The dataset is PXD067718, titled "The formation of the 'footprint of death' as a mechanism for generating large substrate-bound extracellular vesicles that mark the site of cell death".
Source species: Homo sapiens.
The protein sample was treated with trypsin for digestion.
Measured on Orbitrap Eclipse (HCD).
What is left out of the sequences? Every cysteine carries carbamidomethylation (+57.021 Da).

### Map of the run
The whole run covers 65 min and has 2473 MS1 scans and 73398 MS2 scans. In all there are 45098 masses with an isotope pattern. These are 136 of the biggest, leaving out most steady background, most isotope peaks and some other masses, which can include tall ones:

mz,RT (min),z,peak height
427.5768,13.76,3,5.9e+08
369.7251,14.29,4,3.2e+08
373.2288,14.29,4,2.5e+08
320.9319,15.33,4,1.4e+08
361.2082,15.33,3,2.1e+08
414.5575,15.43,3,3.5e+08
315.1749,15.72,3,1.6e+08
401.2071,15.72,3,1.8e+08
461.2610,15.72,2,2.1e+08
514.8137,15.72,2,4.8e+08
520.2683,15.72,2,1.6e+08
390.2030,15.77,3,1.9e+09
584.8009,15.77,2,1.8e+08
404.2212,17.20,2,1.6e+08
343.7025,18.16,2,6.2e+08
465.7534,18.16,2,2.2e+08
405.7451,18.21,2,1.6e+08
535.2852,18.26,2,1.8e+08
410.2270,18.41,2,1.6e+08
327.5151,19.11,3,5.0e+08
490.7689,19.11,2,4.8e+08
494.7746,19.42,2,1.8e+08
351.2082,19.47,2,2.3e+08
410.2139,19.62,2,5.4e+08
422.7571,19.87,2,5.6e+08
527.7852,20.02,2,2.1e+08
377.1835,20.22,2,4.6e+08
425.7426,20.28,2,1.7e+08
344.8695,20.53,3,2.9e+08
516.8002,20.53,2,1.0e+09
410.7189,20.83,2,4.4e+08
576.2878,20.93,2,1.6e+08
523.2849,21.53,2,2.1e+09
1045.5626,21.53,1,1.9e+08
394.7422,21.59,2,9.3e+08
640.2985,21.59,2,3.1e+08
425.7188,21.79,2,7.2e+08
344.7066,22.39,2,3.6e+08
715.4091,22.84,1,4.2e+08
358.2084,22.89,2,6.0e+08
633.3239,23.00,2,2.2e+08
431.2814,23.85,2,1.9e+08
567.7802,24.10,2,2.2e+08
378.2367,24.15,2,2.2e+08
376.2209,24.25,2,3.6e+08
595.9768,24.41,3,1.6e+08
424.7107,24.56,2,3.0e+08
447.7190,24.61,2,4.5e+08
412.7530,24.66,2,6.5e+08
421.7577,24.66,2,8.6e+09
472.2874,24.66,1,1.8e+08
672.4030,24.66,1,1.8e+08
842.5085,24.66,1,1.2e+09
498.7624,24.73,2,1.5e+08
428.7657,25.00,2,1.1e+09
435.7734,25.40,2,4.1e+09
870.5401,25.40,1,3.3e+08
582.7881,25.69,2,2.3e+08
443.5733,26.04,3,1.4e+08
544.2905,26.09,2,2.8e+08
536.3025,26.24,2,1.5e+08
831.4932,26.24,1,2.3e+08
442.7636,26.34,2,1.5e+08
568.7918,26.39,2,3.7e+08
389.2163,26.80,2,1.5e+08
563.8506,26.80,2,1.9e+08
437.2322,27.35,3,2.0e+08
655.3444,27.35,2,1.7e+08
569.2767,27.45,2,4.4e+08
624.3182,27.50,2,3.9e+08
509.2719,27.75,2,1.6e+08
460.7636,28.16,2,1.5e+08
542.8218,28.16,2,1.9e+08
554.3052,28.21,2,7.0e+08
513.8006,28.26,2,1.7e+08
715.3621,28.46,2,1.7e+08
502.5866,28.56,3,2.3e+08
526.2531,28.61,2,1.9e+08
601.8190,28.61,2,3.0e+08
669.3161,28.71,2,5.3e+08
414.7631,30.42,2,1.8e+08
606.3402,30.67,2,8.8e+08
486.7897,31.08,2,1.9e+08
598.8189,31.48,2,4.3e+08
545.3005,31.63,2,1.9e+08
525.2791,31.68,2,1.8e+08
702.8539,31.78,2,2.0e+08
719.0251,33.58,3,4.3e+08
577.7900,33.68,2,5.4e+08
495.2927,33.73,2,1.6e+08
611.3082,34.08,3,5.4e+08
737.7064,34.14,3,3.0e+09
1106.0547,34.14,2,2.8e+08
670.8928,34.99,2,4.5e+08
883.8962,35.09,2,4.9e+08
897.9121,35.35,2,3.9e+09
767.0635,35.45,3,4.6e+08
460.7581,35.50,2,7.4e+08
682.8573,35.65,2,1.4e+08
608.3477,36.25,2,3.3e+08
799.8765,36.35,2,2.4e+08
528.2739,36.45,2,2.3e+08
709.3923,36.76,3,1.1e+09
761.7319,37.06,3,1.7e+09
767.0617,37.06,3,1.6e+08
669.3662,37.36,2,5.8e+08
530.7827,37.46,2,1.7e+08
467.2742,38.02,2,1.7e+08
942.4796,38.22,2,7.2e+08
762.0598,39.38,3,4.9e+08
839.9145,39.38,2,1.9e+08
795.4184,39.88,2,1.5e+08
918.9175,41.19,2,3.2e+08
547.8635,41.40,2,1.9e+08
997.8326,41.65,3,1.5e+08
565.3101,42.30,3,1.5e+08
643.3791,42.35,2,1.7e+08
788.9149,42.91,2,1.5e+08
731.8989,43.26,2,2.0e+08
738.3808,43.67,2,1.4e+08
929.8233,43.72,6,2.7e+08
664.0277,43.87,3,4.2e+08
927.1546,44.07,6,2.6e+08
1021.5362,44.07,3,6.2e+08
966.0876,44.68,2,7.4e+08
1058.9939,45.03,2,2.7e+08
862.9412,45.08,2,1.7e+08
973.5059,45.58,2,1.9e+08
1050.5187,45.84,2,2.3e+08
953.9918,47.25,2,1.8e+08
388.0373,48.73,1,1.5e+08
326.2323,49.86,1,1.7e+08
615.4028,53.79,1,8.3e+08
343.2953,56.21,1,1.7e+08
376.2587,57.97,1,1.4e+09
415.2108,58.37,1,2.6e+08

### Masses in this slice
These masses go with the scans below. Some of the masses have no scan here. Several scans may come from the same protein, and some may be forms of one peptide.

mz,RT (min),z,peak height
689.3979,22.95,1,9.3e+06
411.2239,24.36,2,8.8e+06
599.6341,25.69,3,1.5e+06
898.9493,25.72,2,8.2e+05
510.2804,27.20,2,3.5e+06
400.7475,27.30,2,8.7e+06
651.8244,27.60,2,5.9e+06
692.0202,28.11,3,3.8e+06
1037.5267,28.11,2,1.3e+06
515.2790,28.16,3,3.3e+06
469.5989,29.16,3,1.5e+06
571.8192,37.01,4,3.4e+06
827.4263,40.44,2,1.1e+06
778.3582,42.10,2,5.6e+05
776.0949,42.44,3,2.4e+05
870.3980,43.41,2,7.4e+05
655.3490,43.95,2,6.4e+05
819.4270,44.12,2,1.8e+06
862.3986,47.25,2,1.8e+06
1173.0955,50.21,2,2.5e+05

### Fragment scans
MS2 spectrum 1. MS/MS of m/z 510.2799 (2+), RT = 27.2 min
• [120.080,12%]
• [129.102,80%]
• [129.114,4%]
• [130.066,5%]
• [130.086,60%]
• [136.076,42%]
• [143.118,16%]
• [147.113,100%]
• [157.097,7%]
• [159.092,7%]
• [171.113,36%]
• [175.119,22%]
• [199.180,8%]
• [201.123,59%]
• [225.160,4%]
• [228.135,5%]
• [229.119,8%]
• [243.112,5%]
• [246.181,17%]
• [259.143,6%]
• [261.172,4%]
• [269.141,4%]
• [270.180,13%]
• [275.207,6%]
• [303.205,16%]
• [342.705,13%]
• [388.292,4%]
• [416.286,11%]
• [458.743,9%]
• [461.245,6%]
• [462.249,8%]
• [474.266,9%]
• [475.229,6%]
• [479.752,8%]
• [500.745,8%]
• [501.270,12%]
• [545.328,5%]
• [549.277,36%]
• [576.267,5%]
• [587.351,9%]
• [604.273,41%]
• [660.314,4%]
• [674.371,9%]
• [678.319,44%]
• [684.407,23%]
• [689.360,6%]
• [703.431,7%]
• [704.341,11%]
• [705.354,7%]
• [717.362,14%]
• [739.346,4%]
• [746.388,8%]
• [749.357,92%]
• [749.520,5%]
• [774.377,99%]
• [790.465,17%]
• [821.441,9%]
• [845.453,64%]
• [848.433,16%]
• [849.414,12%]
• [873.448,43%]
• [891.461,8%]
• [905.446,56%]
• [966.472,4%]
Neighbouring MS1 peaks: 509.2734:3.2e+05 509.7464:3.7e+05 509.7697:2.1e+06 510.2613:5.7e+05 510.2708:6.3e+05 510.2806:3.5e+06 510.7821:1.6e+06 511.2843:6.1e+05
Best hit: (ac)-RFEELGVK
Assignment confidence: 85%
Peak assignments:
• [120.080,12%] [immonium F]
• [129.102,80%] [y1-H2O]
• [129.114,4%] [immonium R]
• [130.066,5%] [?]
• [130.086,60%] [y1-NH3]
• [136.076,42%] [?]
• [143.118,16%] [?]
• [147.113,100%] [y1]
• [157.097,7%] [?]
• [159.092,7%] [?]
• [171.113,36%] [?]
• [175.119,22%] [?]
• [199.180,8%] [?]
• [201.123,59%] [?]
• [225.160,4%] [?]
• [228.135,5%] [?]
• [229.119,8%] [?]
• [243.112,5%] [?]
• [246.181,17%] [y2]
• [259.143,6%] [?]
• [261.172,4%] [?]
• [269.141,4%] [?]
• [270.180,13%] [int LGV]
• [275.207,6%] [?]
• [303.205,16%] [y3]
• [342.705,13%] [?]
• [388.292,4%] [?]
• [416.286,11%] [y4]
• [458.743,9%] [?]
• [461.245,6%] [?]
• [462.249,8%] [?]
• [474.266,9%] [?]
• [475.229,6%] [b3]
• [479.752,8%] [?]
• [500.745,8%] [?]
• [501.270,12%] [parent-H2O^2]
• [545.328,5%] [y5]
• [549.277,36%] [?]
• [576.267,5%] [?]
• [587.351,9%] [?]
• [604.273,41%] [b4]
• [660.314,4%] [?]
• [674.371,9%] [y6]
• [678.319,44%] [?]
• [684.407,23%] [?]
• [689.360,6%] [a5]
• [703.431,7%] [?]
• [704.341,11%] [?]
• [705.354,7%] [?]
• [717.362,14%] [b5]
• [739.346,4%] [?]
• [746.388,8%] [a6]
• [749.357,92%] [?]
• [749.520,5%] [?]
• [774.377,99%] [b6]
• [790.465,17%] [?]
• [821.441,9%] [y7]
• [845.453,64%] [a7]
• [848.433,16%] [?]
• [849.414,12%] [?]
• [873.448,43%] [b7]
• [891.461,8%] [?]
• [905.446,56%] [?]
• [966.472,4%] [?]

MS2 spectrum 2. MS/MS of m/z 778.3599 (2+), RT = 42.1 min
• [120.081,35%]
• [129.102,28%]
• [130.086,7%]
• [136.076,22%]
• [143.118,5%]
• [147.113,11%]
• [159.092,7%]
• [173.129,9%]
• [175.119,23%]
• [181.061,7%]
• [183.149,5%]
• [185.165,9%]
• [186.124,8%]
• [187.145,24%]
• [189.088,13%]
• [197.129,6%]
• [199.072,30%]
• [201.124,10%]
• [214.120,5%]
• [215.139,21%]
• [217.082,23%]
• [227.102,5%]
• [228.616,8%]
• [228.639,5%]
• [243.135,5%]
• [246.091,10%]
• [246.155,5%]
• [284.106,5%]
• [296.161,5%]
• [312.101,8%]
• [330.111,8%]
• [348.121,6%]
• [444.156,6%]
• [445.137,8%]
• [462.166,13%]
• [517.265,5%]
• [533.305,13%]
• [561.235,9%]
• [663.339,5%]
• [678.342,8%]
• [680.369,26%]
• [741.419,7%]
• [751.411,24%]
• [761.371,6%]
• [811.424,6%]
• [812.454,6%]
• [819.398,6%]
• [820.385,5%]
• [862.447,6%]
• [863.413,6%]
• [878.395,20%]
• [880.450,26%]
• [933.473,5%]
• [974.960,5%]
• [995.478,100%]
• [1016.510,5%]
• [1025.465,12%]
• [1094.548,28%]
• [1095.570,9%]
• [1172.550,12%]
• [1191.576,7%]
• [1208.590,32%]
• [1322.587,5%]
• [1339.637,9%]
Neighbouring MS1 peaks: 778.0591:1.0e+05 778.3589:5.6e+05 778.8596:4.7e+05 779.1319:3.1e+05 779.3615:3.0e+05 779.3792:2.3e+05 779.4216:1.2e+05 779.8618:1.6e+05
Best hit: (ac)-SSMNVDEAFSSLAR
Assignment confidence: 80%
Peak assignments:
• [120.081,35%] [immonium F]
• [129.102,28%] [?]
• [130.086,7%] [?]
• [136.076,22%] [?]
• [143.118,5%] [?]
• [147.113,11%] [?]
• [159.092,7%] [?]
• [173.129,9%] [int SL-CO]
• [175.119,23%] [y1]
• [181.061,7%] [?]
• [183.149,5%] [?]
• [185.165,9%] [?]
• [186.124,8%] [int NV-CO]
• [187.145,24%] [?]
• [189.088,13%] [a2]
• [197.129,6%] [?]
• [199.072,30%] [b2-H2O]
• [201.124,10%] [int SL]
• [214.120,5%] [int NV]
• [215.139,21%] [?]
• [217.082,23%] [b2]
• [227.102,5%] [?]
• [228.616,8%] [?]
• [228.639,5%] [?]
• [243.135,5%] [?]
• [246.091,10%] [int MN]
• [246.155,5%] [y2]
• [284.106,5%] [?]
• [296.161,5%] [?]
• [312.101,8%] [?]
• [330.111,8%] [b3-H2O]
• [348.121,6%] [b3]
• [444.156,6%] [b4-H2O]
• [445.137,8%] [b4-NH3]
• [462.166,13%] [b4]
• [517.265,5%] [?]
• [533.305,13%] [y5]
• [561.235,9%] [b5]
• [663.339,5%] [y6-NH3]
• [678.342,8%] [?]
• [680.369,26%] [y6]
• [741.419,7%] [?]
• [751.411,24%] [y7]
• [761.371,6%] [?]
• [811.424,6%] [?]
• [812.454,6%] [?]
• [819.398,6%] [?]
• [820.385,5%] [?]
• [862.447,6%] [y8-H2O]
• [863.413,6%] [?]
• [878.395,20%] [?]
• [880.450,26%] [y8]
• [933.473,5%] [?]
• [974.960,5%] [?]
• [995.478,100%] [y9]
• [1016.510,5%] [?]
• [1025.465,12%] [?]
• [1094.548,28%] [y10]
• [1095.570,9%] [?]
• [1172.550,12%] [?]
• [1191.576,7%] [y11-NH3]
• [1208.590,32%] [y11]
• [1322.587,5%] [?]
• [1339.637,9%] [y12]

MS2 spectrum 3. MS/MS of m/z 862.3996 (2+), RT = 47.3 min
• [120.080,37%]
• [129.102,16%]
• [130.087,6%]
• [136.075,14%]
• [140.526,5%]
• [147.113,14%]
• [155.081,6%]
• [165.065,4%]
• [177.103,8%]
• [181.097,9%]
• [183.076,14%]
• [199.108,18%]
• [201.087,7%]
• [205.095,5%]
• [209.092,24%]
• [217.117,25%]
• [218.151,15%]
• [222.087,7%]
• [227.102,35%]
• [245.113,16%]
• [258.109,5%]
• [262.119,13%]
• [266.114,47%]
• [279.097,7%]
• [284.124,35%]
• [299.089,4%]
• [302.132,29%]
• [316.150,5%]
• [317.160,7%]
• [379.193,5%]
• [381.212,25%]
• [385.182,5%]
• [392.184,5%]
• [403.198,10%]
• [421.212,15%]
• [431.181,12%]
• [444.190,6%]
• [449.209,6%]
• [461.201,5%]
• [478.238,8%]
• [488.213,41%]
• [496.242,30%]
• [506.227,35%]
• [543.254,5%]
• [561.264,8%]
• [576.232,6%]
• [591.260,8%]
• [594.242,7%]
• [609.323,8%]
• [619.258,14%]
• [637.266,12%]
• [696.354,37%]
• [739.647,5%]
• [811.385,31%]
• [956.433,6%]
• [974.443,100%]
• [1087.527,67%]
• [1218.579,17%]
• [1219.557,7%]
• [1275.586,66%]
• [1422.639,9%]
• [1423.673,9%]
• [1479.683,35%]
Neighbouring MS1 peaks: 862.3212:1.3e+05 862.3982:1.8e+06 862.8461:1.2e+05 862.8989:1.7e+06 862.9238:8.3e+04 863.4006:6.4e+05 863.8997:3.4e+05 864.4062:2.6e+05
Best hit: (ac)-TTGFGMIYDSLDYAK
Assignment confidence: 85%
Peak assignments:
• [120.080,37%] [immonium F]
• [129.102,16%] [y1-H2O]
• [130.087,6%] [y1-NH3]
• [136.075,14%] [immonium Y]
• [140.526,5%] [?]
• [147.113,14%] [y1]
• [155.081,6%] [?]
• [165.065,4%] [?]
• [177.103,8%] [int GF-CO]
• [181.097,9%] [?]
• [183.076,14%] [?]
• [199.108,18%] [?]
• [201.087,7%] [?]
• [205.095,5%] [int GF]
• [209.092,24%] [?]
• [217.117,25%] [a2]
• [218.151,15%] [y2]
• [222.087,7%] [?]
• [227.102,35%] [b2-H2O]
• [245.113,16%] [b2]
• [258.109,5%] [?]
• [262.119,13%] [int GFG]
• [266.114,47%] [?]
• [279.097,7%] [int YD]
• [284.124,35%] [b3-H2O]
• [299.089,4%] [?]
• [302.132,29%] [b3]
• [316.150,5%] [int DSL]
• [317.160,7%] [?]
• [379.193,5%] [?]
• [381.212,25%] [y3]
• [385.182,5%] [?]
• [392.184,5%] [int IYD]
• [403.198,10%] [?]
• [421.212,15%] [a4]
• [431.181,12%] [?]
• [444.190,6%] [?]
• [449.209,6%] [b4]
• [461.201,5%] [?]
• [478.238,8%] [y4-H2O]
• [488.213,41%] [b5-H2O]
• [496.242,30%] [y4]
• [506.227,35%] [b5]
• [543.254,5%] [?]
• [561.264,8%] [?]
• [576.232,6%] [?]
• [591.260,8%] [?]
• [594.242,7%] [?]
• [609.323,8%] [y5]
• [619.258,14%] [b6-H2O]
• [637.266,12%] [b6]
• [696.354,37%] [y6]
• [739.647,5%] [?]
• [811.385,31%] [y7]
• [956.433,6%] [y8-H2O]
• [974.443,100%] [y8]
• [1087.527,67%] [y9]
• [1218.579,17%] [y10]
• [1219.557,7%] [?]
• [1275.586,66%] [y11]
• [1422.639,9%] [y12]
• [1423.673,9%] [?]
• [1479.683,35%] [y13]

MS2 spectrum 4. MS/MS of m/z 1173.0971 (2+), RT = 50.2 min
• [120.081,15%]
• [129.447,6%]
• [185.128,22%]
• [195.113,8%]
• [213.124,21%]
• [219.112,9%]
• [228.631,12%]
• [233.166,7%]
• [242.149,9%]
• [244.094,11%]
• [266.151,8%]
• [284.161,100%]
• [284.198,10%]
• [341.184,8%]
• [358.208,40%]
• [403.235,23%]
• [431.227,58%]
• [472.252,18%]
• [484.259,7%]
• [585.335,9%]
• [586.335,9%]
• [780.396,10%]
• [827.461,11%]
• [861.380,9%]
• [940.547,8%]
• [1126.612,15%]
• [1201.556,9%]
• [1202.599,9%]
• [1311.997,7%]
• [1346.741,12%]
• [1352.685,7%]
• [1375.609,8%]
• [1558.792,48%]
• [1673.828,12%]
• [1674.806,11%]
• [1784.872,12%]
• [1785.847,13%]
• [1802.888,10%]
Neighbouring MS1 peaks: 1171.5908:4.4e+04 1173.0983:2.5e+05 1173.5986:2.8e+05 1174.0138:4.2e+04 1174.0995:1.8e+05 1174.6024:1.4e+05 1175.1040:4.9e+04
Best hit: (ac)-GLAFIQDPDGYWIEILNPNK
Assignment confidence: 90%
Peak assignments:
• [120.081,15%] [immonium F]
• [129.447,6%] [?]
• [185.128,22%] [a2]
• [195.113,8%] [b2-H2O]
• [213.124,21%] [b2]
• [219.112,9%] [int AF]
• [228.631,12%] [?]
• [233.166,7%] [?]
• [242.149,9%] [int IQ]
• [244.094,11%] [int QD]
• [266.151,8%] [b3-H2O]
• [284.161,100%] [b3]
• [284.198,10%] [?]
• [341.184,8%] [y3-NH3]
• [358.208,40%] [y3]
• [403.235,23%] [a4]
• [431.227,58%] [b4]
• [472.252,18%] [y4]
• [484.259,7%] [?]
• [585.335,9%] [y5]
• [586.335,9%] [?]
• [780.396,10%] [?]
• [827.461,11%] [y7]
• [861.380,9%] [?]
• [940.547,8%] [y8]
• [1126.612,15%] [?]
• [1201.556,9%] [b11-H2O]
• [1202.599,9%] [?]
• [1311.997,7%] [?]
• [1346.741,12%] [?]
• [1352.685,7%] [?]
• [1375.609,8%] [?]
• [1558.792,48%] [y13]
• [1673.828,12%] [y14]
• [1674.806,11%] [?]
• [1784.872,12%] [?]
• [1785.847,13%] [?]
• [1802.888,10%] [?]

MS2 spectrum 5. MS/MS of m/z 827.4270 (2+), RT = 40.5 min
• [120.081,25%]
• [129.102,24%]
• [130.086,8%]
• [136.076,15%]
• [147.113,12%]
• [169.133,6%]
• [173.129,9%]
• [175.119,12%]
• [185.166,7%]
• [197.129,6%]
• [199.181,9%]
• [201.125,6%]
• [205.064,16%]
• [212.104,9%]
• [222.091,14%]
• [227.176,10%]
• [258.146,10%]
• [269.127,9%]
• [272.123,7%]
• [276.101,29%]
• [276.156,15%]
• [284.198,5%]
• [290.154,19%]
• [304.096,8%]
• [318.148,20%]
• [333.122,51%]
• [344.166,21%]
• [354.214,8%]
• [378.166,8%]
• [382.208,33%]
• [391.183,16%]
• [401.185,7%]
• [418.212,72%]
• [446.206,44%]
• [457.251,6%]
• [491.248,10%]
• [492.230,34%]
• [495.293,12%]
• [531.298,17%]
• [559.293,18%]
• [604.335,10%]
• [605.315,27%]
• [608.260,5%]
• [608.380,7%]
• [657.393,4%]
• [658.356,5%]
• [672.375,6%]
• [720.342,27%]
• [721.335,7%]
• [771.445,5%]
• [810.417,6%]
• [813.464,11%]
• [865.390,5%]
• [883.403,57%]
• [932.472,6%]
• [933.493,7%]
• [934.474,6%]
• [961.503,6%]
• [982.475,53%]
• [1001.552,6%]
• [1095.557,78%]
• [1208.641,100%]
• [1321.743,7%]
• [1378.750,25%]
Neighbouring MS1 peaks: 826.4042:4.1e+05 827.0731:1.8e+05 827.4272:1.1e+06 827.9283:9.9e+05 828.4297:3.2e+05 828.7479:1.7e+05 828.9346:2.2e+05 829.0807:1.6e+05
Best hit: GAM(ox)GIILVYDITDEK
Assignment confidence: 99%
Peak assignments:
• [120.081,25%] [?]
• [129.102,24%] [y1-H2O]
• [130.086,8%] [y1-NH3]
• [136.076,15%] [immonium Y]
• [147.113,12%] [y1]
• [169.133,6%] [?]
• [173.129,9%] [?]
• [175.119,12%] [?]
• [185.166,7%] [?]
• [197.129,6%] [?]
• [199.181,9%] [int II-CO]
• [201.125,6%] [?]
• [205.064,16%] [int M(ox)G]
• [212.104,9%] [b3-CH4SO]
• [222.091,14%] [?]
• [227.176,10%] [int II]
• [258.146,10%] [y2-H2O]
• [269.127,9%] [b4-CH4SO]
• [272.123,7%] [?]
• [276.101,29%] [b3]
• [276.156,15%] [y2]
• [284.198,5%] [int GII]
• [290.154,19%] [?]
• [304.096,8%] [?]
• [318.148,20%] [int M(ox)GI]
• [333.122,51%] [b4]
• [344.166,21%] [?]
• [354.214,8%] [?]
• [378.166,8%] [int VYD]
• [382.208,33%] [b5-CH4SO]
• [391.183,16%] [y3]
• [401.185,7%] [?]
• [418.212,72%] [a5]
• [446.206,44%] [b5]
• [457.251,6%] [?]
• [491.248,10%] [int LVYD]
• [492.230,34%] [y4]
• [495.293,12%] [b6-CH4SO]
• [531.298,17%] [a6]
• [559.293,18%] [b6]
• [604.335,10%] [?]
• [605.315,27%] [y5]
• [608.260,5%] [?]
• [608.380,7%] [b7-CH4SO]
• [657.393,4%] [?]
• [658.356,5%] [?]
• [672.375,6%] [b7]
• [720.342,27%] [y6]
• [721.335,7%] [?]
• [771.445,5%] [b8]
• [810.417,6%] [?]
• [813.464,11%] [?]
• [865.390,5%] [y7-H2O]
• [883.403,57%] [y7]
• [932.472,6%] [?]
• [933.493,7%] [?]
• [934.474,6%] [?]
• [961.503,6%] [?]
• [982.475,53%] [y8]
• [1001.552,6%] [?]
• [1095.557,78%] [y9]
• [1208.641,100%] [y10]
• [1321.743,7%] [?]
• [1378.750,25%] [y12]

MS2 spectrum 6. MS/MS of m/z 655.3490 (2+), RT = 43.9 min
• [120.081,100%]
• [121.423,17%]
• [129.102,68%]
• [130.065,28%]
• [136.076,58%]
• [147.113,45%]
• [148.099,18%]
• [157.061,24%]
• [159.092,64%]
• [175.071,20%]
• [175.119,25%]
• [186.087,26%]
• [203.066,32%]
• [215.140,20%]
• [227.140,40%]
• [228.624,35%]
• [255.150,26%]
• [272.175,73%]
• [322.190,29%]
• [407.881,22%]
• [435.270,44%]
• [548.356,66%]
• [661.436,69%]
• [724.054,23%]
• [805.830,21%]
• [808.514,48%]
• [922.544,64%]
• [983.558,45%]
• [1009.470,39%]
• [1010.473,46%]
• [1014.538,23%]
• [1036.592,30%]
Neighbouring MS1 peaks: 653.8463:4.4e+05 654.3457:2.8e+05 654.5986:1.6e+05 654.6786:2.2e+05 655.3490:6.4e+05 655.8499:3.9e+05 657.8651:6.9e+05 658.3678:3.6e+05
Best hit: SDANNFLILFR
Assignment confidence: 99%
Peak assignments:
• [120.081,100%] [immonium F]
• [121.423,17%] [?]
• [129.102,68%] [?]
• [130.065,28%] [?]
• [136.076,58%] [?]
• [147.113,45%] [?]
• [148.099,18%] [?]
• [157.061,24%] [?]
• [159.092,64%] [?]
• [175.071,20%] [a2]
• [175.119,25%] [y1]
• [186.087,26%] [int AN]
• [203.066,32%] [b2]
• [215.140,20%] [?]
• [227.140,40%] [?]
• [228.624,35%] [?]
• [255.150,26%] [?]
• [272.175,73%] [?]
• [322.190,29%] [y2]
• [407.881,22%] [?]
• [435.270,44%] [y3]
• [548.356,66%] [y4]
• [661.436,69%] [y5]
• [724.054,23%] [?]
• [805.830,21%] [?]
• [808.514,48%] [y6]
• [922.544,64%] [y7]
• [983.558,45%] [?]
• [1009.470,39%] [?]
• [1010.473,46%] [?]
• [1014.538,23%] [?]
• [1036.592,30%] [y8]

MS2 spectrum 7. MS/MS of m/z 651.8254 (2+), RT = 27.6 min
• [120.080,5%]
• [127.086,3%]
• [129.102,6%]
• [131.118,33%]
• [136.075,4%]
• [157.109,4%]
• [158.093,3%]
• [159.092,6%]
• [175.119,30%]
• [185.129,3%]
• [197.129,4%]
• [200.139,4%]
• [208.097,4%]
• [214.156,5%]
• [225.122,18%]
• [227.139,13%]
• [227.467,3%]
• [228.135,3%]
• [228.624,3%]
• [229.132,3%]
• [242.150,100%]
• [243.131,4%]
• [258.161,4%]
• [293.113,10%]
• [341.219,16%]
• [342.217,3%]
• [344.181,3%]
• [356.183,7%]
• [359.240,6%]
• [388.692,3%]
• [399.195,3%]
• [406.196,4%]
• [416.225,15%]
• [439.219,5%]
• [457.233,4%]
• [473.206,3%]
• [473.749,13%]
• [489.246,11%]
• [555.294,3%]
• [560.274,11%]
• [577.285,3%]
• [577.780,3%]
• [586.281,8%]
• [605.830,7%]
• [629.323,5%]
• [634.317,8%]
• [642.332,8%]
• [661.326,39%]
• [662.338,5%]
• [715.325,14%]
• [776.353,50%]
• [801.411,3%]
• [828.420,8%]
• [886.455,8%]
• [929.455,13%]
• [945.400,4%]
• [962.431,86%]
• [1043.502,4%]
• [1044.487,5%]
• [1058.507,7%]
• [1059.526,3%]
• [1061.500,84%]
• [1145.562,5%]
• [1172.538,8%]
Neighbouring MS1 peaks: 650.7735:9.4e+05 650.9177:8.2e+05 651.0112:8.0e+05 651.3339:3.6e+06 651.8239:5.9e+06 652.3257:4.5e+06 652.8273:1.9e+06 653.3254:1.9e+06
Best hit: LQVWDTAGQER
Assignment confidence: 99%
Peak assignments:
• [120.080,5%] [?]
• [127.086,3%] [?]
• [129.102,6%] [?]
• [131.118,33%] [?]
• [136.075,4%] [?]
• [157.109,4%] [y1-H2O]
• [158.093,3%] [y1-NH3]
• [159.092,6%] [immonium W]
• [175.119,30%] [y1]
• [185.129,3%] [?]
• [197.129,4%] [?]
• [200.139,4%] [int QV-CO]
• [208.097,4%] [?]
• [214.156,5%] [a2]
• [225.122,18%] [b2-NH3]
• [227.139,13%] [?]
• [227.467,3%] [?]
• [228.135,3%] [int QV]
• [228.624,3%] [?]
• [229.132,3%] [?]
• [242.150,100%] [b2]
• [243.131,4%] [?]
• [258.161,4%] [?]
• [293.113,10%] [?]
• [341.219,16%] [b3]
• [342.217,3%] [?]
• [344.181,3%] [?]
• [356.183,7%] [?]
• [359.240,6%] [?]
• [388.692,3%] [?]
• [399.195,3%] [?]
• [406.196,4%] [?]
• [416.225,15%] [?]
• [439.219,5%] [?]
• [457.233,4%] [?]
• [473.206,3%] [y8-NH3^2]
• [473.749,13%] [?]
• [489.246,11%] [y4]
• [555.294,3%] [?]
• [560.274,11%] [y5]
• [577.285,3%] [?]
• [577.780,3%] [?]
• [586.281,8%] [y10-H2O^2]
• [605.830,7%] [?]
• [629.323,5%] [?]
• [634.317,8%] [?]
• [642.332,8%] [?]
• [661.326,39%] [y6]
• [662.338,5%] [?]
• [715.325,14%] [?]
• [776.353,50%] [y7]
• [801.411,3%] [?]
• [828.420,8%] [?]
• [886.455,8%] [?]
• [929.455,13%] [?]
• [945.400,4%] [y8-NH3]
• [962.431,86%] [y8]
• [1043.502,4%] [?]
• [1044.487,5%] [?]
• [1058.507,7%] [?]
• [1059.526,3%] [?]
• [1061.500,84%] [y9]
• [1145.562,5%] [?]
• [1172.538,8%] [y10-NH3]

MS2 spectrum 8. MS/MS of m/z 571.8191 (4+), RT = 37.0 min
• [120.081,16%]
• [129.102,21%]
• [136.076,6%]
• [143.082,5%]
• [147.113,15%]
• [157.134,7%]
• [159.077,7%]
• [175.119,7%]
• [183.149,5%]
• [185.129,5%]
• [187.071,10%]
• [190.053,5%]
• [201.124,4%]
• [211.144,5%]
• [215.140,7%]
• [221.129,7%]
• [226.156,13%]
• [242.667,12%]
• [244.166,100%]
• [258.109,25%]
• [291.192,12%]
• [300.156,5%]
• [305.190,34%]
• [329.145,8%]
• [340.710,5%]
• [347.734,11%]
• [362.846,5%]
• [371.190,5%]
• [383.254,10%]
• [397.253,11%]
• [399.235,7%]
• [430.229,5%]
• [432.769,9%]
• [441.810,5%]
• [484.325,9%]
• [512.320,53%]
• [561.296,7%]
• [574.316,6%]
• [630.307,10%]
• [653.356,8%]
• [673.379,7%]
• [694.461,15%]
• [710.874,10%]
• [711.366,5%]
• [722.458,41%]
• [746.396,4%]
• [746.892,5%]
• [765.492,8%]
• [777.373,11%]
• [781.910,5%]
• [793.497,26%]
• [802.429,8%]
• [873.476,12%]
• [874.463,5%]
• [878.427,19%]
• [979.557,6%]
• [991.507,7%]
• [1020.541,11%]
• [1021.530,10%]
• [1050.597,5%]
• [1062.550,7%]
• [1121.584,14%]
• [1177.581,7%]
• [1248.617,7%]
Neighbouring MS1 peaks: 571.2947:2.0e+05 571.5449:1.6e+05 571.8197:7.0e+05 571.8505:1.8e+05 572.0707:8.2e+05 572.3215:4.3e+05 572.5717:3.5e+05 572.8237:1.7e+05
Best hit: LRELPLAADALTFAEVSKDPK
Assignment confidence: 99%
Peak assignments:
• [120.081,16%] [immonium F]
• [129.102,21%] [y1-H2O]
• [136.076,6%] [?]
• [143.082,5%] [int AA]
• [147.113,15%] [y1]
• [157.134,7%] [int LA-CO]
• [159.077,7%] [int AD-CO]
• [175.119,7%] [?]
• [183.149,5%] [int LP-CO]
• [185.129,5%] [int LA]
• [187.071,10%] [int AD]
• [190.053,5%] [?]
• [201.124,4%] [?]
• [211.144,5%] [int LP]
• [215.140,7%] [int LT]
• [221.129,7%] [?]
• [226.156,13%] [y2-H2O]
• [242.667,12%] [?]
• [244.166,100%] [y2]
• [258.109,25%] [int AAD]
• [291.192,12%] [?]
• [300.156,5%] [int DAL]
• [305.190,34%] [b5^2]
• [329.145,8%] [int AADA]
• [340.710,5%] [?]
• [347.734,11%] [?]
• [362.846,5%] [?]
• [371.190,5%] [int LAAD]
• [383.254,10%] [?]
• [397.253,11%] [b7^2]
• [399.235,7%] [b3]
• [430.229,5%] [int VSKD]
• [432.769,9%] [b8^2]
• [441.810,5%] [?]
• [484.325,9%] [a4]
• [512.320,53%] [b4]
• [561.296,7%] [y10^2]
• [574.316,6%] [y5]
• [630.307,10%] [?]
• [653.356,8%] [y12^2]
• [673.379,7%] [y6]
• [694.461,15%] [a6]
• [710.874,10%] [y13^2]
• [711.366,5%] [?]
• [722.458,41%] [b6]
• [746.396,4%] [y14^2]
• [746.892,5%] [y14^2 13C]
• [765.492,8%] [?]
• [777.373,11%] [?]
• [781.910,5%] [y15^2]
• [793.497,26%] [b7]
• [802.429,8%] [y7]
• [873.476,12%] [y8]
• [874.463,5%] [?]
• [878.427,19%] [?]
• [979.557,6%] [b9]
• [991.507,7%] [?]
• [1020.541,11%] [y9]
• [1021.530,10%] [?]
• [1050.597,5%] [b10]
• [1062.550,7%] [?]
• [1121.584,14%] [y10]
• [1177.581,7%] [?]
• [1248.617,7%] [?]

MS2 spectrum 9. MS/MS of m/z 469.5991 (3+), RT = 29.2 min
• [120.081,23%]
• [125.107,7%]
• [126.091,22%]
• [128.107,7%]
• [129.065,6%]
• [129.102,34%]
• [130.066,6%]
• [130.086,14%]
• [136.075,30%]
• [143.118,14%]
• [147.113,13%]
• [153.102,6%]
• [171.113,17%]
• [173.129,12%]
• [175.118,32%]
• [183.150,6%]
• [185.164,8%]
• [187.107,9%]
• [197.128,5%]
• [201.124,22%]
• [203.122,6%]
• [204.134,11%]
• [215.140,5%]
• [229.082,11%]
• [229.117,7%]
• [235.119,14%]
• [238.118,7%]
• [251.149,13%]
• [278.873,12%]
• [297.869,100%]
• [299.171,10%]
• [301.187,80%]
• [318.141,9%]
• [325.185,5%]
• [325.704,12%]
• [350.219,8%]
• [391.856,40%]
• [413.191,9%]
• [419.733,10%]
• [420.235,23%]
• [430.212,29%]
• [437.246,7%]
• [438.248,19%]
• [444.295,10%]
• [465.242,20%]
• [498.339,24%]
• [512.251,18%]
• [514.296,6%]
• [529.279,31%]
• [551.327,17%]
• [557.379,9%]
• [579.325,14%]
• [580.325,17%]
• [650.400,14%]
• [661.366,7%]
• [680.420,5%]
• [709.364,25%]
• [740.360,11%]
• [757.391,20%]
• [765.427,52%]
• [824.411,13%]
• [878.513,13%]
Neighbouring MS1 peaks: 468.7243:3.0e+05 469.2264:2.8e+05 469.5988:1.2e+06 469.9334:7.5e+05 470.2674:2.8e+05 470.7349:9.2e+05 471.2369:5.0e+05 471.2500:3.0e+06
Best hit: (ac)-KQMVIDVLHPGK
Assignment confidence: 90%
Peak assignments:
• [120.081,23%] [?]
• [125.107,7%] [?]
• [126.091,22%] [?]
• [128.107,7%] [?]
• [129.065,6%] [?]
• [129.102,34%] [y1-H2O]
• [130.066,6%] [?]
• [130.086,14%] [y1-NH3]
• [136.075,30%] [?]
• [143.118,14%] [a1]
• [147.113,13%] [y1]
• [153.102,6%] [?]
• [171.113,17%] [b1]
• [173.129,12%] [?]
• [175.118,32%] [?]
• [183.150,6%] [?]
• [185.164,8%] [?]
• [187.107,9%] [y2-NH3]
• [197.128,5%] [?]
• [201.124,22%] [?]
• [203.122,6%] [?]
• [204.134,11%] [y2]
• [215.140,5%] [?]
• [229.082,11%] [?]
• [229.117,7%] [?]
• [235.119,14%] [?]
• [238.118,7%] [?]
• [251.149,13%] [?]
• [278.873,12%] [?]
• [297.869,100%] [?]
• [299.171,10%] [b2]
• [301.187,80%] [y3]
• [318.141,9%] [?]
• [325.185,5%] [?]
• [325.704,12%] [y6^2]
• [350.219,8%] [int VLH]
• [391.856,40%] [?]
• [413.191,9%] [b3-NH3]
• [419.733,10%] [b7-H2O^2]
• [420.235,23%] [y4-H2O]
• [430.212,29%] [b3]
• [437.246,7%] [?]
• [438.248,19%] [y4]
• [444.295,10%] [?]
• [465.242,20%] [int DVLH]
• [498.339,24%] [?]
• [512.251,18%] [b4-NH3]
• [514.296,6%] [?]
• [529.279,31%] [b4]
• [551.327,17%] [y5]
• [557.379,9%] [?]
• [579.325,14%] [?]
• [580.325,17%] [?]
• [650.400,14%] [y6]
• [661.366,7%] [?]
• [680.420,5%] [?]
• [709.364,25%] [?]
• [740.360,11%] [b6-NH3]
• [757.391,20%] [b6]
• [765.427,52%] [y7]
• [824.411,13%] [?]
• [878.513,13%] [y8]

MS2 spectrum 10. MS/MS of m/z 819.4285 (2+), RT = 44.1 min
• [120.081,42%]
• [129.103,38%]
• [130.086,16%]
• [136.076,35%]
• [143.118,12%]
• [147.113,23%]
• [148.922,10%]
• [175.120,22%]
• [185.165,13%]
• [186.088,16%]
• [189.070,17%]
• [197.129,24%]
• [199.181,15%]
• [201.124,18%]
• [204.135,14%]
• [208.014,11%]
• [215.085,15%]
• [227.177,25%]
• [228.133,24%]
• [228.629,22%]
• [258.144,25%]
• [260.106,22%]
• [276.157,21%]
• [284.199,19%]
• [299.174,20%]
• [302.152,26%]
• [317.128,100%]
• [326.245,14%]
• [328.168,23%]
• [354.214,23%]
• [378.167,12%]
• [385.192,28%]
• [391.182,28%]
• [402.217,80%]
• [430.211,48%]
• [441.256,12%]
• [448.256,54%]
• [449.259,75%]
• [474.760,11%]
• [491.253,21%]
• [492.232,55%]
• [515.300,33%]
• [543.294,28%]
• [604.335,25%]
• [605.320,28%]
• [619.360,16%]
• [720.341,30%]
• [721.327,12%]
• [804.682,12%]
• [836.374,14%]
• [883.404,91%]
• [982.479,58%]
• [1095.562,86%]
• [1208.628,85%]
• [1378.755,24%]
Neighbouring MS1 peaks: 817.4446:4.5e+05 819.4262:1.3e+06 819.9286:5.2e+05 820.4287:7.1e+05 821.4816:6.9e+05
Compared with scan 5, the neutral mass is about 16.00 Da lighter. Shared peaks include that scan's y4, y5, y6, y7, y8, y9, y10 and y12. Moved by the same mass: that scan's b3 to 260.106, b4 to 317.128, b5 to 430.211, b6 to 543.294.
Best hit: GAMGIILVYDITDEK
Assignment confidence: 99%
Peak assignments:
• [120.081,42%] [?]
• [129.103,38%] [y1-H2O]
• [130.086,16%] [y1-NH3]
• [136.076,35%] [immonium Y]
• [143.118,12%] [?]
• [147.113,23%] [y1]
• [148.922,10%] [?]
• [175.120,22%] [?]
• [185.165,13%] [?]
• [186.088,16%] [?]
• [189.070,17%] [int MG]
• [197.129,24%] [?]
• [199.181,15%] [int II-CO]
• [201.124,18%] [?]
• [204.135,14%] [?]
• [208.014,11%] [?]
• [215.085,15%] [?]
• [227.177,25%] [int II]
• [228.133,24%] [?]
• [228.629,22%] [?]
• [258.144,25%] [y2-H2O]
• [260.106,22%] [b3]
• [276.157,21%] [y2]
• [284.199,19%] [int GII]
• [299.174,20%] [?]
• [302.152,26%] [int MGI]
• [317.128,100%] [b4]
• [326.245,14%] [int ILV]
• [328.168,23%] [?]
• [354.214,23%] [?]
• [378.167,12%] [int VYD]
• [385.192,28%] [?]
• [391.182,28%] [y3]
• [402.217,80%] [a5]
• [430.211,48%] [b5]
• [441.256,12%] [?]
• [448.256,54%] [?]
• [449.259,75%] [?]
• [474.760,11%] [?]
• [491.253,21%] [int LVYD]
• [492.232,55%] [y4]
• [515.300,33%] [a6]
• [543.294,28%] [b6]
• [604.335,25%] [?]
• [605.320,28%] [y5]
• [619.360,16%] [?]
• [720.341,30%] [y6]
• [721.327,12%] [?]
• [804.682,12%] [?]
• [836.374,14%] [?]
• [883.404,91%] [y7]
• [982.479,58%] [y8]
• [1095.562,86%] [y9]
• [1208.628,85%] [y10]
• [1378.755,24%] [y12]

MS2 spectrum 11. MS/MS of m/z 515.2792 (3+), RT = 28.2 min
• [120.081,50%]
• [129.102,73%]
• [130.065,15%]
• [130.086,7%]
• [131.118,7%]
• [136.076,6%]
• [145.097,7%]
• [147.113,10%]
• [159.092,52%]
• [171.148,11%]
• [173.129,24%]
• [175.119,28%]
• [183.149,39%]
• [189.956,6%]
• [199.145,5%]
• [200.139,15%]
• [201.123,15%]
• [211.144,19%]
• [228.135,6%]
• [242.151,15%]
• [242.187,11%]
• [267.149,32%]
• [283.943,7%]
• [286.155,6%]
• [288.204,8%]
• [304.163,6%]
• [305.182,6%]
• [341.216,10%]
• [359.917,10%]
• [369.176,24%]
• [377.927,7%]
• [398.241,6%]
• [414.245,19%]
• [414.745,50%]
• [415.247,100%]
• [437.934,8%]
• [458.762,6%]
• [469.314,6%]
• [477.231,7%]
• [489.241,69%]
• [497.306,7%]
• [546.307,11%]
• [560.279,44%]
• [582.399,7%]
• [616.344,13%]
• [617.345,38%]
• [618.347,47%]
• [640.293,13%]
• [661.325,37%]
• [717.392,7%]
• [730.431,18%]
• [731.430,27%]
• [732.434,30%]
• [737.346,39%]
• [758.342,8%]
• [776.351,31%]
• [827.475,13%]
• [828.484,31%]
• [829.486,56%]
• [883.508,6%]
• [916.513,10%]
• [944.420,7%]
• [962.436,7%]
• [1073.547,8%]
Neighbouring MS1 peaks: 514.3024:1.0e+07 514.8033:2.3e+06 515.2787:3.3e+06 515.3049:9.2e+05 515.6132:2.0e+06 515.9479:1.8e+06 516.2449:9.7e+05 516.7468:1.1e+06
Best hit: VKLQIWDTAGQER
Assignment confidence: 80%
Alternatives: IKLQVWDTAGQER 10%
The evidence is split between these peptides.
Peak assignments (best match):
• [120.081,50%] [?]
• [129.102,73%] [?]
• [130.065,15%] [?]
• [130.086,7%] [?]
• [131.118,7%] [?]
• [136.076,6%] [?]
• [145.097,7%] [?]
• [147.113,10%] [?]
• [159.092,52%] [immonium W]
• [171.148,11%] [?]
• [173.129,24%] [?]
• [175.119,28%] [y1]
• [183.149,39%] [?]
• [189.956,6%] [?]
• [199.145,5%] [?]
• [200.139,15%] [?]
• [201.123,15%] [?]
• [211.144,19%] [b2-NH3]
• [228.135,6%] [?]
• [242.151,15%] [?]
• [242.187,11%] [?]
• [267.149,32%] [?]
• [283.943,7%] [?]
• [286.155,6%] [y2-H2O]
• [288.204,8%] [?]
• [304.163,6%] [y2]
• [305.182,6%] [?]
• [341.216,10%] [?]
• [359.917,10%] [?]
• [369.176,24%] [?]
• [377.927,7%] [?]
• [398.241,6%] [?]
• [414.245,19%] [?]
• [414.745,50%] [?]
• [415.247,100%] [?]
• [437.934,8%] [?]
• [458.762,6%] [?]
• [469.314,6%] [b4]
• [477.231,7%] [?]
• [489.241,69%] [y4]
• [497.306,7%] [?]
• [546.307,11%] [?]
• [560.279,44%] [y5]
• [582.399,7%] [b5]
• [616.344,13%] [?]
• [617.345,38%] [?]
• [618.347,47%] [?]
• [640.293,13%] [?]
• [661.325,37%] [y6]
• [717.392,7%] [?]
• [730.431,18%] [?]
• [731.430,27%] [?]
• [732.434,30%] [?]
• [737.346,39%] [?]
• [758.342,8%] [y7-H2O]
• [776.351,31%] [y7]
• [827.475,13%] [?]
• [828.484,31%] [?]
• [829.486,56%] [?]
• [883.508,6%] [b7]
• [916.513,10%] [?]
• [944.420,7%] [y8-H2O]
• [962.436,7%] [y8]
• [1073.547,8%] [?]
Probably mixed in: FFPYGDASK (2+), giving y1 147.113, y3 305.182, y5 477.231, y6 640.293, y7 737.346

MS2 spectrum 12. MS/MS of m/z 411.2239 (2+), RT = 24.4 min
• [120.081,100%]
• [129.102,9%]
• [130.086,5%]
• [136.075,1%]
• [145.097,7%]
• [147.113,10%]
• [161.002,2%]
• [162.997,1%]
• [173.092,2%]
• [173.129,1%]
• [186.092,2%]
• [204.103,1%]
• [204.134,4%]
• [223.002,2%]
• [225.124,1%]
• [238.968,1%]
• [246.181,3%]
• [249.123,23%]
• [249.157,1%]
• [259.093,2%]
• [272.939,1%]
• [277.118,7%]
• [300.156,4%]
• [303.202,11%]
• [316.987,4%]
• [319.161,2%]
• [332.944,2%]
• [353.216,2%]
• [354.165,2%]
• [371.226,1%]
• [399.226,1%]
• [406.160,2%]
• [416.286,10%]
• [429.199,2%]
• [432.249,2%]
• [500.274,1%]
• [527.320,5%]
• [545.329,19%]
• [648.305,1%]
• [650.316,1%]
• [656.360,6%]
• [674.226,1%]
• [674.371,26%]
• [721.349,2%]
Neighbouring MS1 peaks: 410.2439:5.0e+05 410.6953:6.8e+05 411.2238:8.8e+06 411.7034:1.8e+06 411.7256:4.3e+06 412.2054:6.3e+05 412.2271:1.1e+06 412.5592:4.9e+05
Against scan 1, the neutral mass is about 198.11 Da lighter. Shared peaks include that scan's y1, y2, y3, y4, y5 and y6. Shifted by that mass: scan 1's b3 to 277.118 (b2 here), b4 to 406.160 (b3 here).
Best hit: FEELGVK
Assignment confidence: 99%
Peak assignments:
• [120.081,100%] [immonium F]
• [129.102,9%] [y1-H2O]
• [130.086,5%] [y1-NH3]
• [136.075,1%] [?]
• [145.097,7%] [?]
• [147.113,10%] [y1]
• [161.002,2%] [?]
• [162.997,1%] [?]
• [173.092,2%] [?]
• [173.129,1%] [?]
• [186.092,2%] [?]
• [204.103,1%] [?]
• [204.134,4%] [?]
• [223.002,2%] [?]
• [225.124,1%] [?]
• [238.968,1%] [?]
• [246.181,3%] [y2]
• [249.123,23%] [a2]
• [249.157,1%] [?]
• [259.093,2%] [int EE]
• [272.939,1%] [?]
• [277.118,7%] [b2]
• [300.156,4%] [int ELG]
• [303.202,11%] [y3]
• [316.987,4%] [?]
• [319.161,2%] [?]
• [332.944,2%] [?]
• [353.216,2%] [?]
• [354.165,2%] [?]
• [371.226,1%] [?]
• [399.226,1%] [int ELGV]
• [406.160,2%] [b3]
• [416.286,10%] [y4]
• [429.199,2%] [int EELG]
• [432.249,2%] [?]
• [500.274,1%] [?]
• [527.320,5%] [y5-H2O]
• [545.329,19%] [y5]
• [648.305,1%] [?]
• [650.316,1%] [?]
• [656.360,6%] [y6-H2O]
• [674.226,1%] [?]
• [674.371,26%] [y6]
• [721.349,2%] [?]

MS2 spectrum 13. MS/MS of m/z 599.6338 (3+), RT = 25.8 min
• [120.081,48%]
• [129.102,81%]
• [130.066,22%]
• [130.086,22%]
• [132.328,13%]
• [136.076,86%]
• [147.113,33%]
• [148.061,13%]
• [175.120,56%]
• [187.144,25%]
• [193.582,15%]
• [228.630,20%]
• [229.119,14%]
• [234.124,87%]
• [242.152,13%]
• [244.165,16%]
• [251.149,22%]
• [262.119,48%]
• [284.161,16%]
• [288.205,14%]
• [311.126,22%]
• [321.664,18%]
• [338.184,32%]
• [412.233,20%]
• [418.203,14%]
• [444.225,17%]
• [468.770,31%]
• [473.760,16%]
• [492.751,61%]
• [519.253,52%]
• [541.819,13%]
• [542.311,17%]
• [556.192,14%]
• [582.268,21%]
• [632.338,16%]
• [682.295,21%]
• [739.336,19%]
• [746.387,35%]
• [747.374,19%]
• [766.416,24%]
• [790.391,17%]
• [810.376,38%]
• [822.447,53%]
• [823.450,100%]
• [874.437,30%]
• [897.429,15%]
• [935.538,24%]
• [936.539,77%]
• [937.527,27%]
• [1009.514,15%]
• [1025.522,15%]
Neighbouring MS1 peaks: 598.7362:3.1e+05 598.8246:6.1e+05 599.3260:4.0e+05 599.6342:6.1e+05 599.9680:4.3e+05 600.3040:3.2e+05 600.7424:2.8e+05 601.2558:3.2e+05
Best hit: HTTEAAAGALQNITAGDR
Assignment confidence: 90%
Peak assignments:
• [120.081,48%] [?]
• [129.102,81%] [?]
• [130.066,22%] [?]
• [130.086,22%] [?]
• [132.328,13%] [?]
• [136.076,86%] [?]
• [147.113,33%] [?]
• [148.061,13%] [?]
• [175.120,56%] [y1]
• [187.144,25%] [?]
• [193.582,15%] [?]
• [228.630,20%] [?]
• [229.119,14%] [?]
• [234.124,87%] [?]
• [242.152,13%] [?]
• [244.165,16%] [?]
• [251.149,22%] [?]
• [262.119,48%] [?]
• [284.161,16%] [?]
• [288.205,14%] [?]
• [311.126,22%] [?]
• [321.664,18%] [?]
• [338.184,32%] [?]
• [412.233,20%] [?]
• [418.203,14%] [y4]
• [444.225,17%] [?]
• [468.770,31%] [?]
• [473.760,16%] [?]
• [492.751,61%] [?]
• [519.253,52%] [y5]
• [541.819,13%] [?]
• [542.311,17%] [?]
• [556.192,14%] [?]
• [582.268,21%] [?]
• [632.338,16%] [y6]
• [682.295,21%] [?]
• [739.336,19%] [b8]
• [746.387,35%] [y7]
• [747.374,19%] [?]
• [766.416,24%] [?]
• [790.391,17%] [?]
• [810.376,38%] [b9]
• [822.447,53%] [?]
• [823.450,100%] [?]
• [874.437,30%] [y8]
• [897.429,15%] [?]
• [935.538,24%] [?]
• [936.539,77%] [?]
• [937.527,27%] [?]
• [1009.514,15%] [?]
• [1025.522,15%] [?]

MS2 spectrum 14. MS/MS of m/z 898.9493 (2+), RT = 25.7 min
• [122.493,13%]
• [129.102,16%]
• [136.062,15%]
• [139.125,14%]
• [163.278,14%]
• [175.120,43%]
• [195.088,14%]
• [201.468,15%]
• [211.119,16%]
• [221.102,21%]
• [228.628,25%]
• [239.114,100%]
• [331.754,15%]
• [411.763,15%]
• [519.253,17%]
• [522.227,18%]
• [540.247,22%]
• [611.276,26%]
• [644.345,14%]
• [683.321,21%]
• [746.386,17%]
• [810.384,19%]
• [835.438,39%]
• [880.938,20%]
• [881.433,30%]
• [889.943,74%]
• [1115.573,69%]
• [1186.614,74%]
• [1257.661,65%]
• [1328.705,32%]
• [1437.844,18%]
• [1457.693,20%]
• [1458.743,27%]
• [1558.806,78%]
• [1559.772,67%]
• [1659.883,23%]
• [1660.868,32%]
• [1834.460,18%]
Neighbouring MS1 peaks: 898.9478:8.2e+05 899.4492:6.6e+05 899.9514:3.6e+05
Same neutral mass as scan 13, at another charge and at about the same time. Shared peaks include scan 13's b9, y1, y5 and y7.
Best hit: HTTEAAAGALQNITAGDR
Assignment confidence: 99%
Peak assignments:
• [122.493,13%] [?]
• [129.102,16%] [?]
• [136.062,15%] [?]
• [139.125,14%] [?]
• [163.278,14%] [?]
• [175.120,43%] [y1]
• [195.088,14%] [?]
• [201.468,15%] [?]
• [211.119,16%] [a2]
• [221.102,21%] [b2-H2O]
• [228.628,25%] [?]
• [239.114,100%] [b2]
• [331.754,15%] [?]
• [411.763,15%] [?]
• [519.253,17%] [y5]
• [522.227,18%] [b5-H2O]
• [540.247,22%] [b5]
• [611.276,26%] [b6]
• [644.345,14%] [?]
• [683.321,21%] [?]
• [746.386,17%] [y7]
• [810.384,19%] [b9]
• [835.438,39%] [?]
• [880.938,20%] [?]
• [881.433,30%] [?]
• [889.943,74%] [parent-H2O^2]
• [1115.573,69%] [y11]
• [1186.614,74%] [y12]
• [1257.661,65%] [y13]
• [1328.705,32%] [y14]
• [1437.844,18%] [?]
• [1457.693,20%] [?]
• [1458.743,27%] [?]
• [1558.806,78%] [y16]
• [1559.772,67%] [?]
• [1659.883,23%] [?]
• [1660.868,32%] [?]
• [1834.460,18%] [?]

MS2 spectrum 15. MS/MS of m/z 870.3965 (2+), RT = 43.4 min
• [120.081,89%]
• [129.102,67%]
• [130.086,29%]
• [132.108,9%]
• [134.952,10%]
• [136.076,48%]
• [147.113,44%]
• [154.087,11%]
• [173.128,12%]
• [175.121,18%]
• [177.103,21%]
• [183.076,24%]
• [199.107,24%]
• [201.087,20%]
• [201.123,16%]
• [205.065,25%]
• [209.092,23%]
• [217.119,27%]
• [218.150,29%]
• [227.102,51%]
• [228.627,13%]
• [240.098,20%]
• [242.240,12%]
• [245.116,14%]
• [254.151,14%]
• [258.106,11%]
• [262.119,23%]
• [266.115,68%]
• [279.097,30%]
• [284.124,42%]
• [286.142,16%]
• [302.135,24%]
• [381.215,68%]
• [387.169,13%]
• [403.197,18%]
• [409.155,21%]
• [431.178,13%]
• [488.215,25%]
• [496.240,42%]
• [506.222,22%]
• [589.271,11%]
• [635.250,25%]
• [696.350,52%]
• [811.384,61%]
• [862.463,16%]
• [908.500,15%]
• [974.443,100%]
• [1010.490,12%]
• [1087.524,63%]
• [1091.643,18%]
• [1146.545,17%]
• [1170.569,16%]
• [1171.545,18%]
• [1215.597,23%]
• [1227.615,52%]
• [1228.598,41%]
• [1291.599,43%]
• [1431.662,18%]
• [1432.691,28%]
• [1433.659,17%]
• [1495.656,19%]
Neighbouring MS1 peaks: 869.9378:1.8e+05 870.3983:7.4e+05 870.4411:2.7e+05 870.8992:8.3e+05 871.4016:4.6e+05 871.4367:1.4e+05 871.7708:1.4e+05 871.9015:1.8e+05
Against scan 3, this peptide measures about 15.99 Da heavier. The peaks in common include that scan's y1, y2, y3, y4, y6, y7, y8 and y9. Shifted by that mass: scan 3's y11 to 1291.599, y13 to 1495.656.
Best hit: (ac)-TTGFGM(ox)IYDSLDYAK
Assignment confidence: 85%
Peak assignments:
• [120.081,89%] [immonium F]
• [129.102,67%] [y1-H2O]
• [130.086,29%] [y1-NH3]
• [132.108,9%] [?]
• [134.952,10%] [?]
• [136.076,48%] [immonium Y]
• [147.113,44%] [y1]
• [154.087,11%] [?]
• [173.128,12%] [?]
• [175.121,18%] [?]
• [177.103,21%] [?]
• [183.076,24%] [?]
• [199.107,24%] [?]
• [201.087,20%] [?]
• [201.123,16%] [y2-NH3]
• [205.065,25%] [int GM(ox)]
• [209.092,23%] [?]
• [217.119,27%] [a2]
• [218.150,29%] [y2]
• [227.102,51%] [b2-H2O]
• [228.627,13%] [?]
• [240.098,20%] [?]
• [242.240,12%] [?]
• [245.116,14%] [b2]
• [254.151,14%] [?]
• [258.106,11%] [?]
• [262.119,23%] [int GFG]
• [266.115,68%] [?]
• [279.097,30%] [int YD]
• [284.124,42%] [b3-H2O]
• [286.142,16%] [?]
• [302.135,24%] [b3]
• [381.215,68%] [y3]
• [387.169,13%] [?]
• [403.197,18%] [?]
• [409.155,21%] [int GFGM(ox)]
• [431.178,13%] [int DSLD]
• [488.215,25%] [b5-H2O]
• [496.240,42%] [y4]
• [506.222,22%] [b5]
• [589.271,11%] [?]
• [635.250,25%] [b6-H2O]
• [696.350,52%] [y6]
• [811.384,61%] [y7]
• [862.463,16%] [?]
• [908.500,15%] [?]
• [974.443,100%] [y8]
• [1010.490,12%] [?]
• [1087.524,63%] [y9]
• [1091.643,18%] [?]
• [1146.545,17%] [?]
• [1170.569,16%] [y10-CH4SO]
• [1171.545,18%] [?]
• [1215.597,23%] [?]
• [1227.615,52%] [?]
• [1228.598,41%] [?]
• [1291.599,43%] [y11]
• [1431.662,18%] [?]
• [1432.691,28%] [?]
• [1433.659,17%] [?]
• [1495.656,19%] [y13]

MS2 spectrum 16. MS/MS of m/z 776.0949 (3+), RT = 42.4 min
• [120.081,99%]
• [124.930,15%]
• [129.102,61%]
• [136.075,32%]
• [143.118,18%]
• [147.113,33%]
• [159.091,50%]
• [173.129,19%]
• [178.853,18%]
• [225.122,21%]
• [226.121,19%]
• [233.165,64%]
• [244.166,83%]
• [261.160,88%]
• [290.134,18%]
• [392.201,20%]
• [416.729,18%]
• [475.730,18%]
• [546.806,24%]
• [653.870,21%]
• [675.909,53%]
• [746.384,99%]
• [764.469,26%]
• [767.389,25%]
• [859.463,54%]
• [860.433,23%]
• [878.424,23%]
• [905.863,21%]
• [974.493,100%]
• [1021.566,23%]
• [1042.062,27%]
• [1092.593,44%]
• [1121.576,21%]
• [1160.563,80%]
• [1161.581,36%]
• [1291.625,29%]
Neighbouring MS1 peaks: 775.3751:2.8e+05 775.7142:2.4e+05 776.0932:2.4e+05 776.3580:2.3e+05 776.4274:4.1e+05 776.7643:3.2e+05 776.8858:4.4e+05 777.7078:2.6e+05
Best hit: not identified

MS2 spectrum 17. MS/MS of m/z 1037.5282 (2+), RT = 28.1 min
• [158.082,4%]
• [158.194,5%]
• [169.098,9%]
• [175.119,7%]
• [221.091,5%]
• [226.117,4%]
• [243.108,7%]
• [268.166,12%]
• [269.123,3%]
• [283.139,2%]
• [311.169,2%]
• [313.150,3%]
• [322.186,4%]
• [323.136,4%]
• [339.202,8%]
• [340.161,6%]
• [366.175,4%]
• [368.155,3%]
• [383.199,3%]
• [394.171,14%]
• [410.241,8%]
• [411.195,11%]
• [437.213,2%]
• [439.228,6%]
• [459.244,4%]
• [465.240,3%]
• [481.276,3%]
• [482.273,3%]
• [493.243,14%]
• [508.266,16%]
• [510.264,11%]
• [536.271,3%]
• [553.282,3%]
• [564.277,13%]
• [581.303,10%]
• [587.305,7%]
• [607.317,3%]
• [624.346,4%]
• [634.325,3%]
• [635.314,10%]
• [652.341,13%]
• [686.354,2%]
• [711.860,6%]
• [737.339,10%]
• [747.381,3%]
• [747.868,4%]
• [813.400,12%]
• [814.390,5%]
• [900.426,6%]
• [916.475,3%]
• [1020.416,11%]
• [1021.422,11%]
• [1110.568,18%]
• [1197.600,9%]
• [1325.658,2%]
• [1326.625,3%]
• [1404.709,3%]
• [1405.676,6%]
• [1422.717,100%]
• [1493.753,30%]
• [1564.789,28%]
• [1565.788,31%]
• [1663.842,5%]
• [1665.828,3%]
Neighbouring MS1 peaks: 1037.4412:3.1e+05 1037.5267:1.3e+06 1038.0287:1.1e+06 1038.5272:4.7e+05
Best hit: AGNPAVAAPQSPLSPEGAHFR
Assignment confidence: 99%
Peak assignments:
• [158.082,4%] [?]
• [158.194,5%] [?]
• [169.098,9%] [int PA]
• [175.119,7%] [y1]
• [221.091,5%] [?]
• [226.117,4%] [int PQ]
• [243.108,7%] [b3]
• [268.166,12%] [int PAV]
• [269.123,3%] [int GNP]
• [283.139,2%] [int NPA]
• [311.169,2%] [?]
• [313.150,3%] [int PQS]
• [322.186,4%] [y2]
• [323.136,4%] [b4-NH3]
• [339.202,8%] [int PAVA]
• [340.161,6%] [b4]
• [366.175,4%] [?]
• [368.155,3%] [?]
• [383.199,3%] [?]
• [394.171,14%] [b5-NH3]
• [410.241,8%] [int PAVAA]
• [411.195,11%] [b5]
• [437.213,2%] [?]
• [439.228,6%] [?]
• [459.244,4%] [y3]
• [465.240,3%] [?]
• [481.276,3%] [?]
• [482.273,3%] [a6]
• [493.243,14%] [b6-NH3]
• [508.266,16%] [?]
• [510.264,11%] [b6]
• [536.271,3%] [?]
• [553.282,3%] [?]
• [564.277,13%] [b7-NH3]
• [581.303,10%] [b7]
• [587.305,7%] [y5]
• [607.317,3%] [?]
• [624.346,4%] [a8]
• [634.325,3%] [b8-H2O]
• [635.314,10%] [b8-NH3]
• [652.341,13%] [b8]
• [686.354,2%] [?]
• [711.860,6%] [y13^2]
• [737.339,10%] [?]
• [747.381,3%] [y14^2]
• [747.868,4%] [?]
• [813.400,12%] [y7]
• [814.390,5%] [?]
• [900.426,6%] [y8]
• [916.475,3%] [y18^2]
• [1020.416,11%] [?]
• [1021.422,11%] [?]
• [1110.568,18%] [y10]
• [1197.600,9%] [y11]
• [1325.658,2%] [y12]
• [1326.625,3%] [?]
• [1404.709,3%] [y13-H2O]
• [1405.676,6%] [y13-NH3]
• [1422.717,100%] [y13]
• [1493.753,30%] [y14]
• [1564.789,28%] [y15]
• [1565.788,31%] [y15 13C]
• [1663.842,5%] [y16]
• [1665.828,3%] [?]

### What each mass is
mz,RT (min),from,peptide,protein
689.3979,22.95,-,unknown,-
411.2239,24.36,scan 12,FEELGVK,GLO1
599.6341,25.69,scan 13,HTTEAAAGALQNITAGDR,PKP3
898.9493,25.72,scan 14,HTTEAAAGALQNITAGDR,PKP3
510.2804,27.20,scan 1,(ac)-RFEELGVK,GLO1
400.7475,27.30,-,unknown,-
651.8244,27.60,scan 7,LQVWDTAGQER,RAB13
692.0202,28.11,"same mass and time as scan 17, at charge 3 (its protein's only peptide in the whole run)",AGNPAVAAPQSPLSPEGAHFR,RBP1 (or a close relative) (rests on one peptide)
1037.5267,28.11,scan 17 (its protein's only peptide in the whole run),AGNPAVAAPQSPLSPEGAHFR,RBP1 (or a close relative) (rests on one peptide)
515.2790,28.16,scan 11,VKLQIWDTAGQER (uncertain),-
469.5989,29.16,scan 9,(ac)-KQMVIDVLHPGK,RPS24
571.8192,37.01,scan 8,LRELPLAADALTFAEVSKDPK,PKP3
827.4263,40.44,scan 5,GAM(ox)GIILVYDITDEK,RAB13
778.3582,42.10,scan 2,(ac)-SSMNVDEAFSSLAR (uncertain),"RAB13, if the peptide is right"
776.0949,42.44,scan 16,unknown,-
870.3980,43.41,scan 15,(ac)-TTGFGM(ox)IYDSLDYAK,RPS24
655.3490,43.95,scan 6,SDANNFLILFR,CAMSAP2
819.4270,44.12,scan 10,GAMGIILVYDITDEK,RAB13
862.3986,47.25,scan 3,(ac)-TTGFGMIYDSLDYAK,RPS24
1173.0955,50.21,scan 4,(ac)-GLAFIQDPDGYWIEILNPNK,GLO1

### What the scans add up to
- Scans 1, 4 and 12: 3 peptides of Lactoylglutathione lyase (GLO1, Q04760). These scans cover residues 141-148 and 160-179 of its 184 residues.
- Scans 3, 9 and 15: 2 peptides of Small ribosomal subunit protein eS24 (RPS24, P62847). These scans cover residues 21-32 and 69-83 of its 133 residues.
- Scans 5, 7 and 10: 2 peptides of Ras-related protein Rab-13 (RAB13, P51153). These scans cover residues 59-69 and 80-94 of its 203 residues. Scan 2 may belong here too.
- Scans 8, 13 and 14: 2 peptides of Plakophilin-3 (PKP3, Q9Y446). These scans cover residues 577-597 and 623-640 of its 797 residues.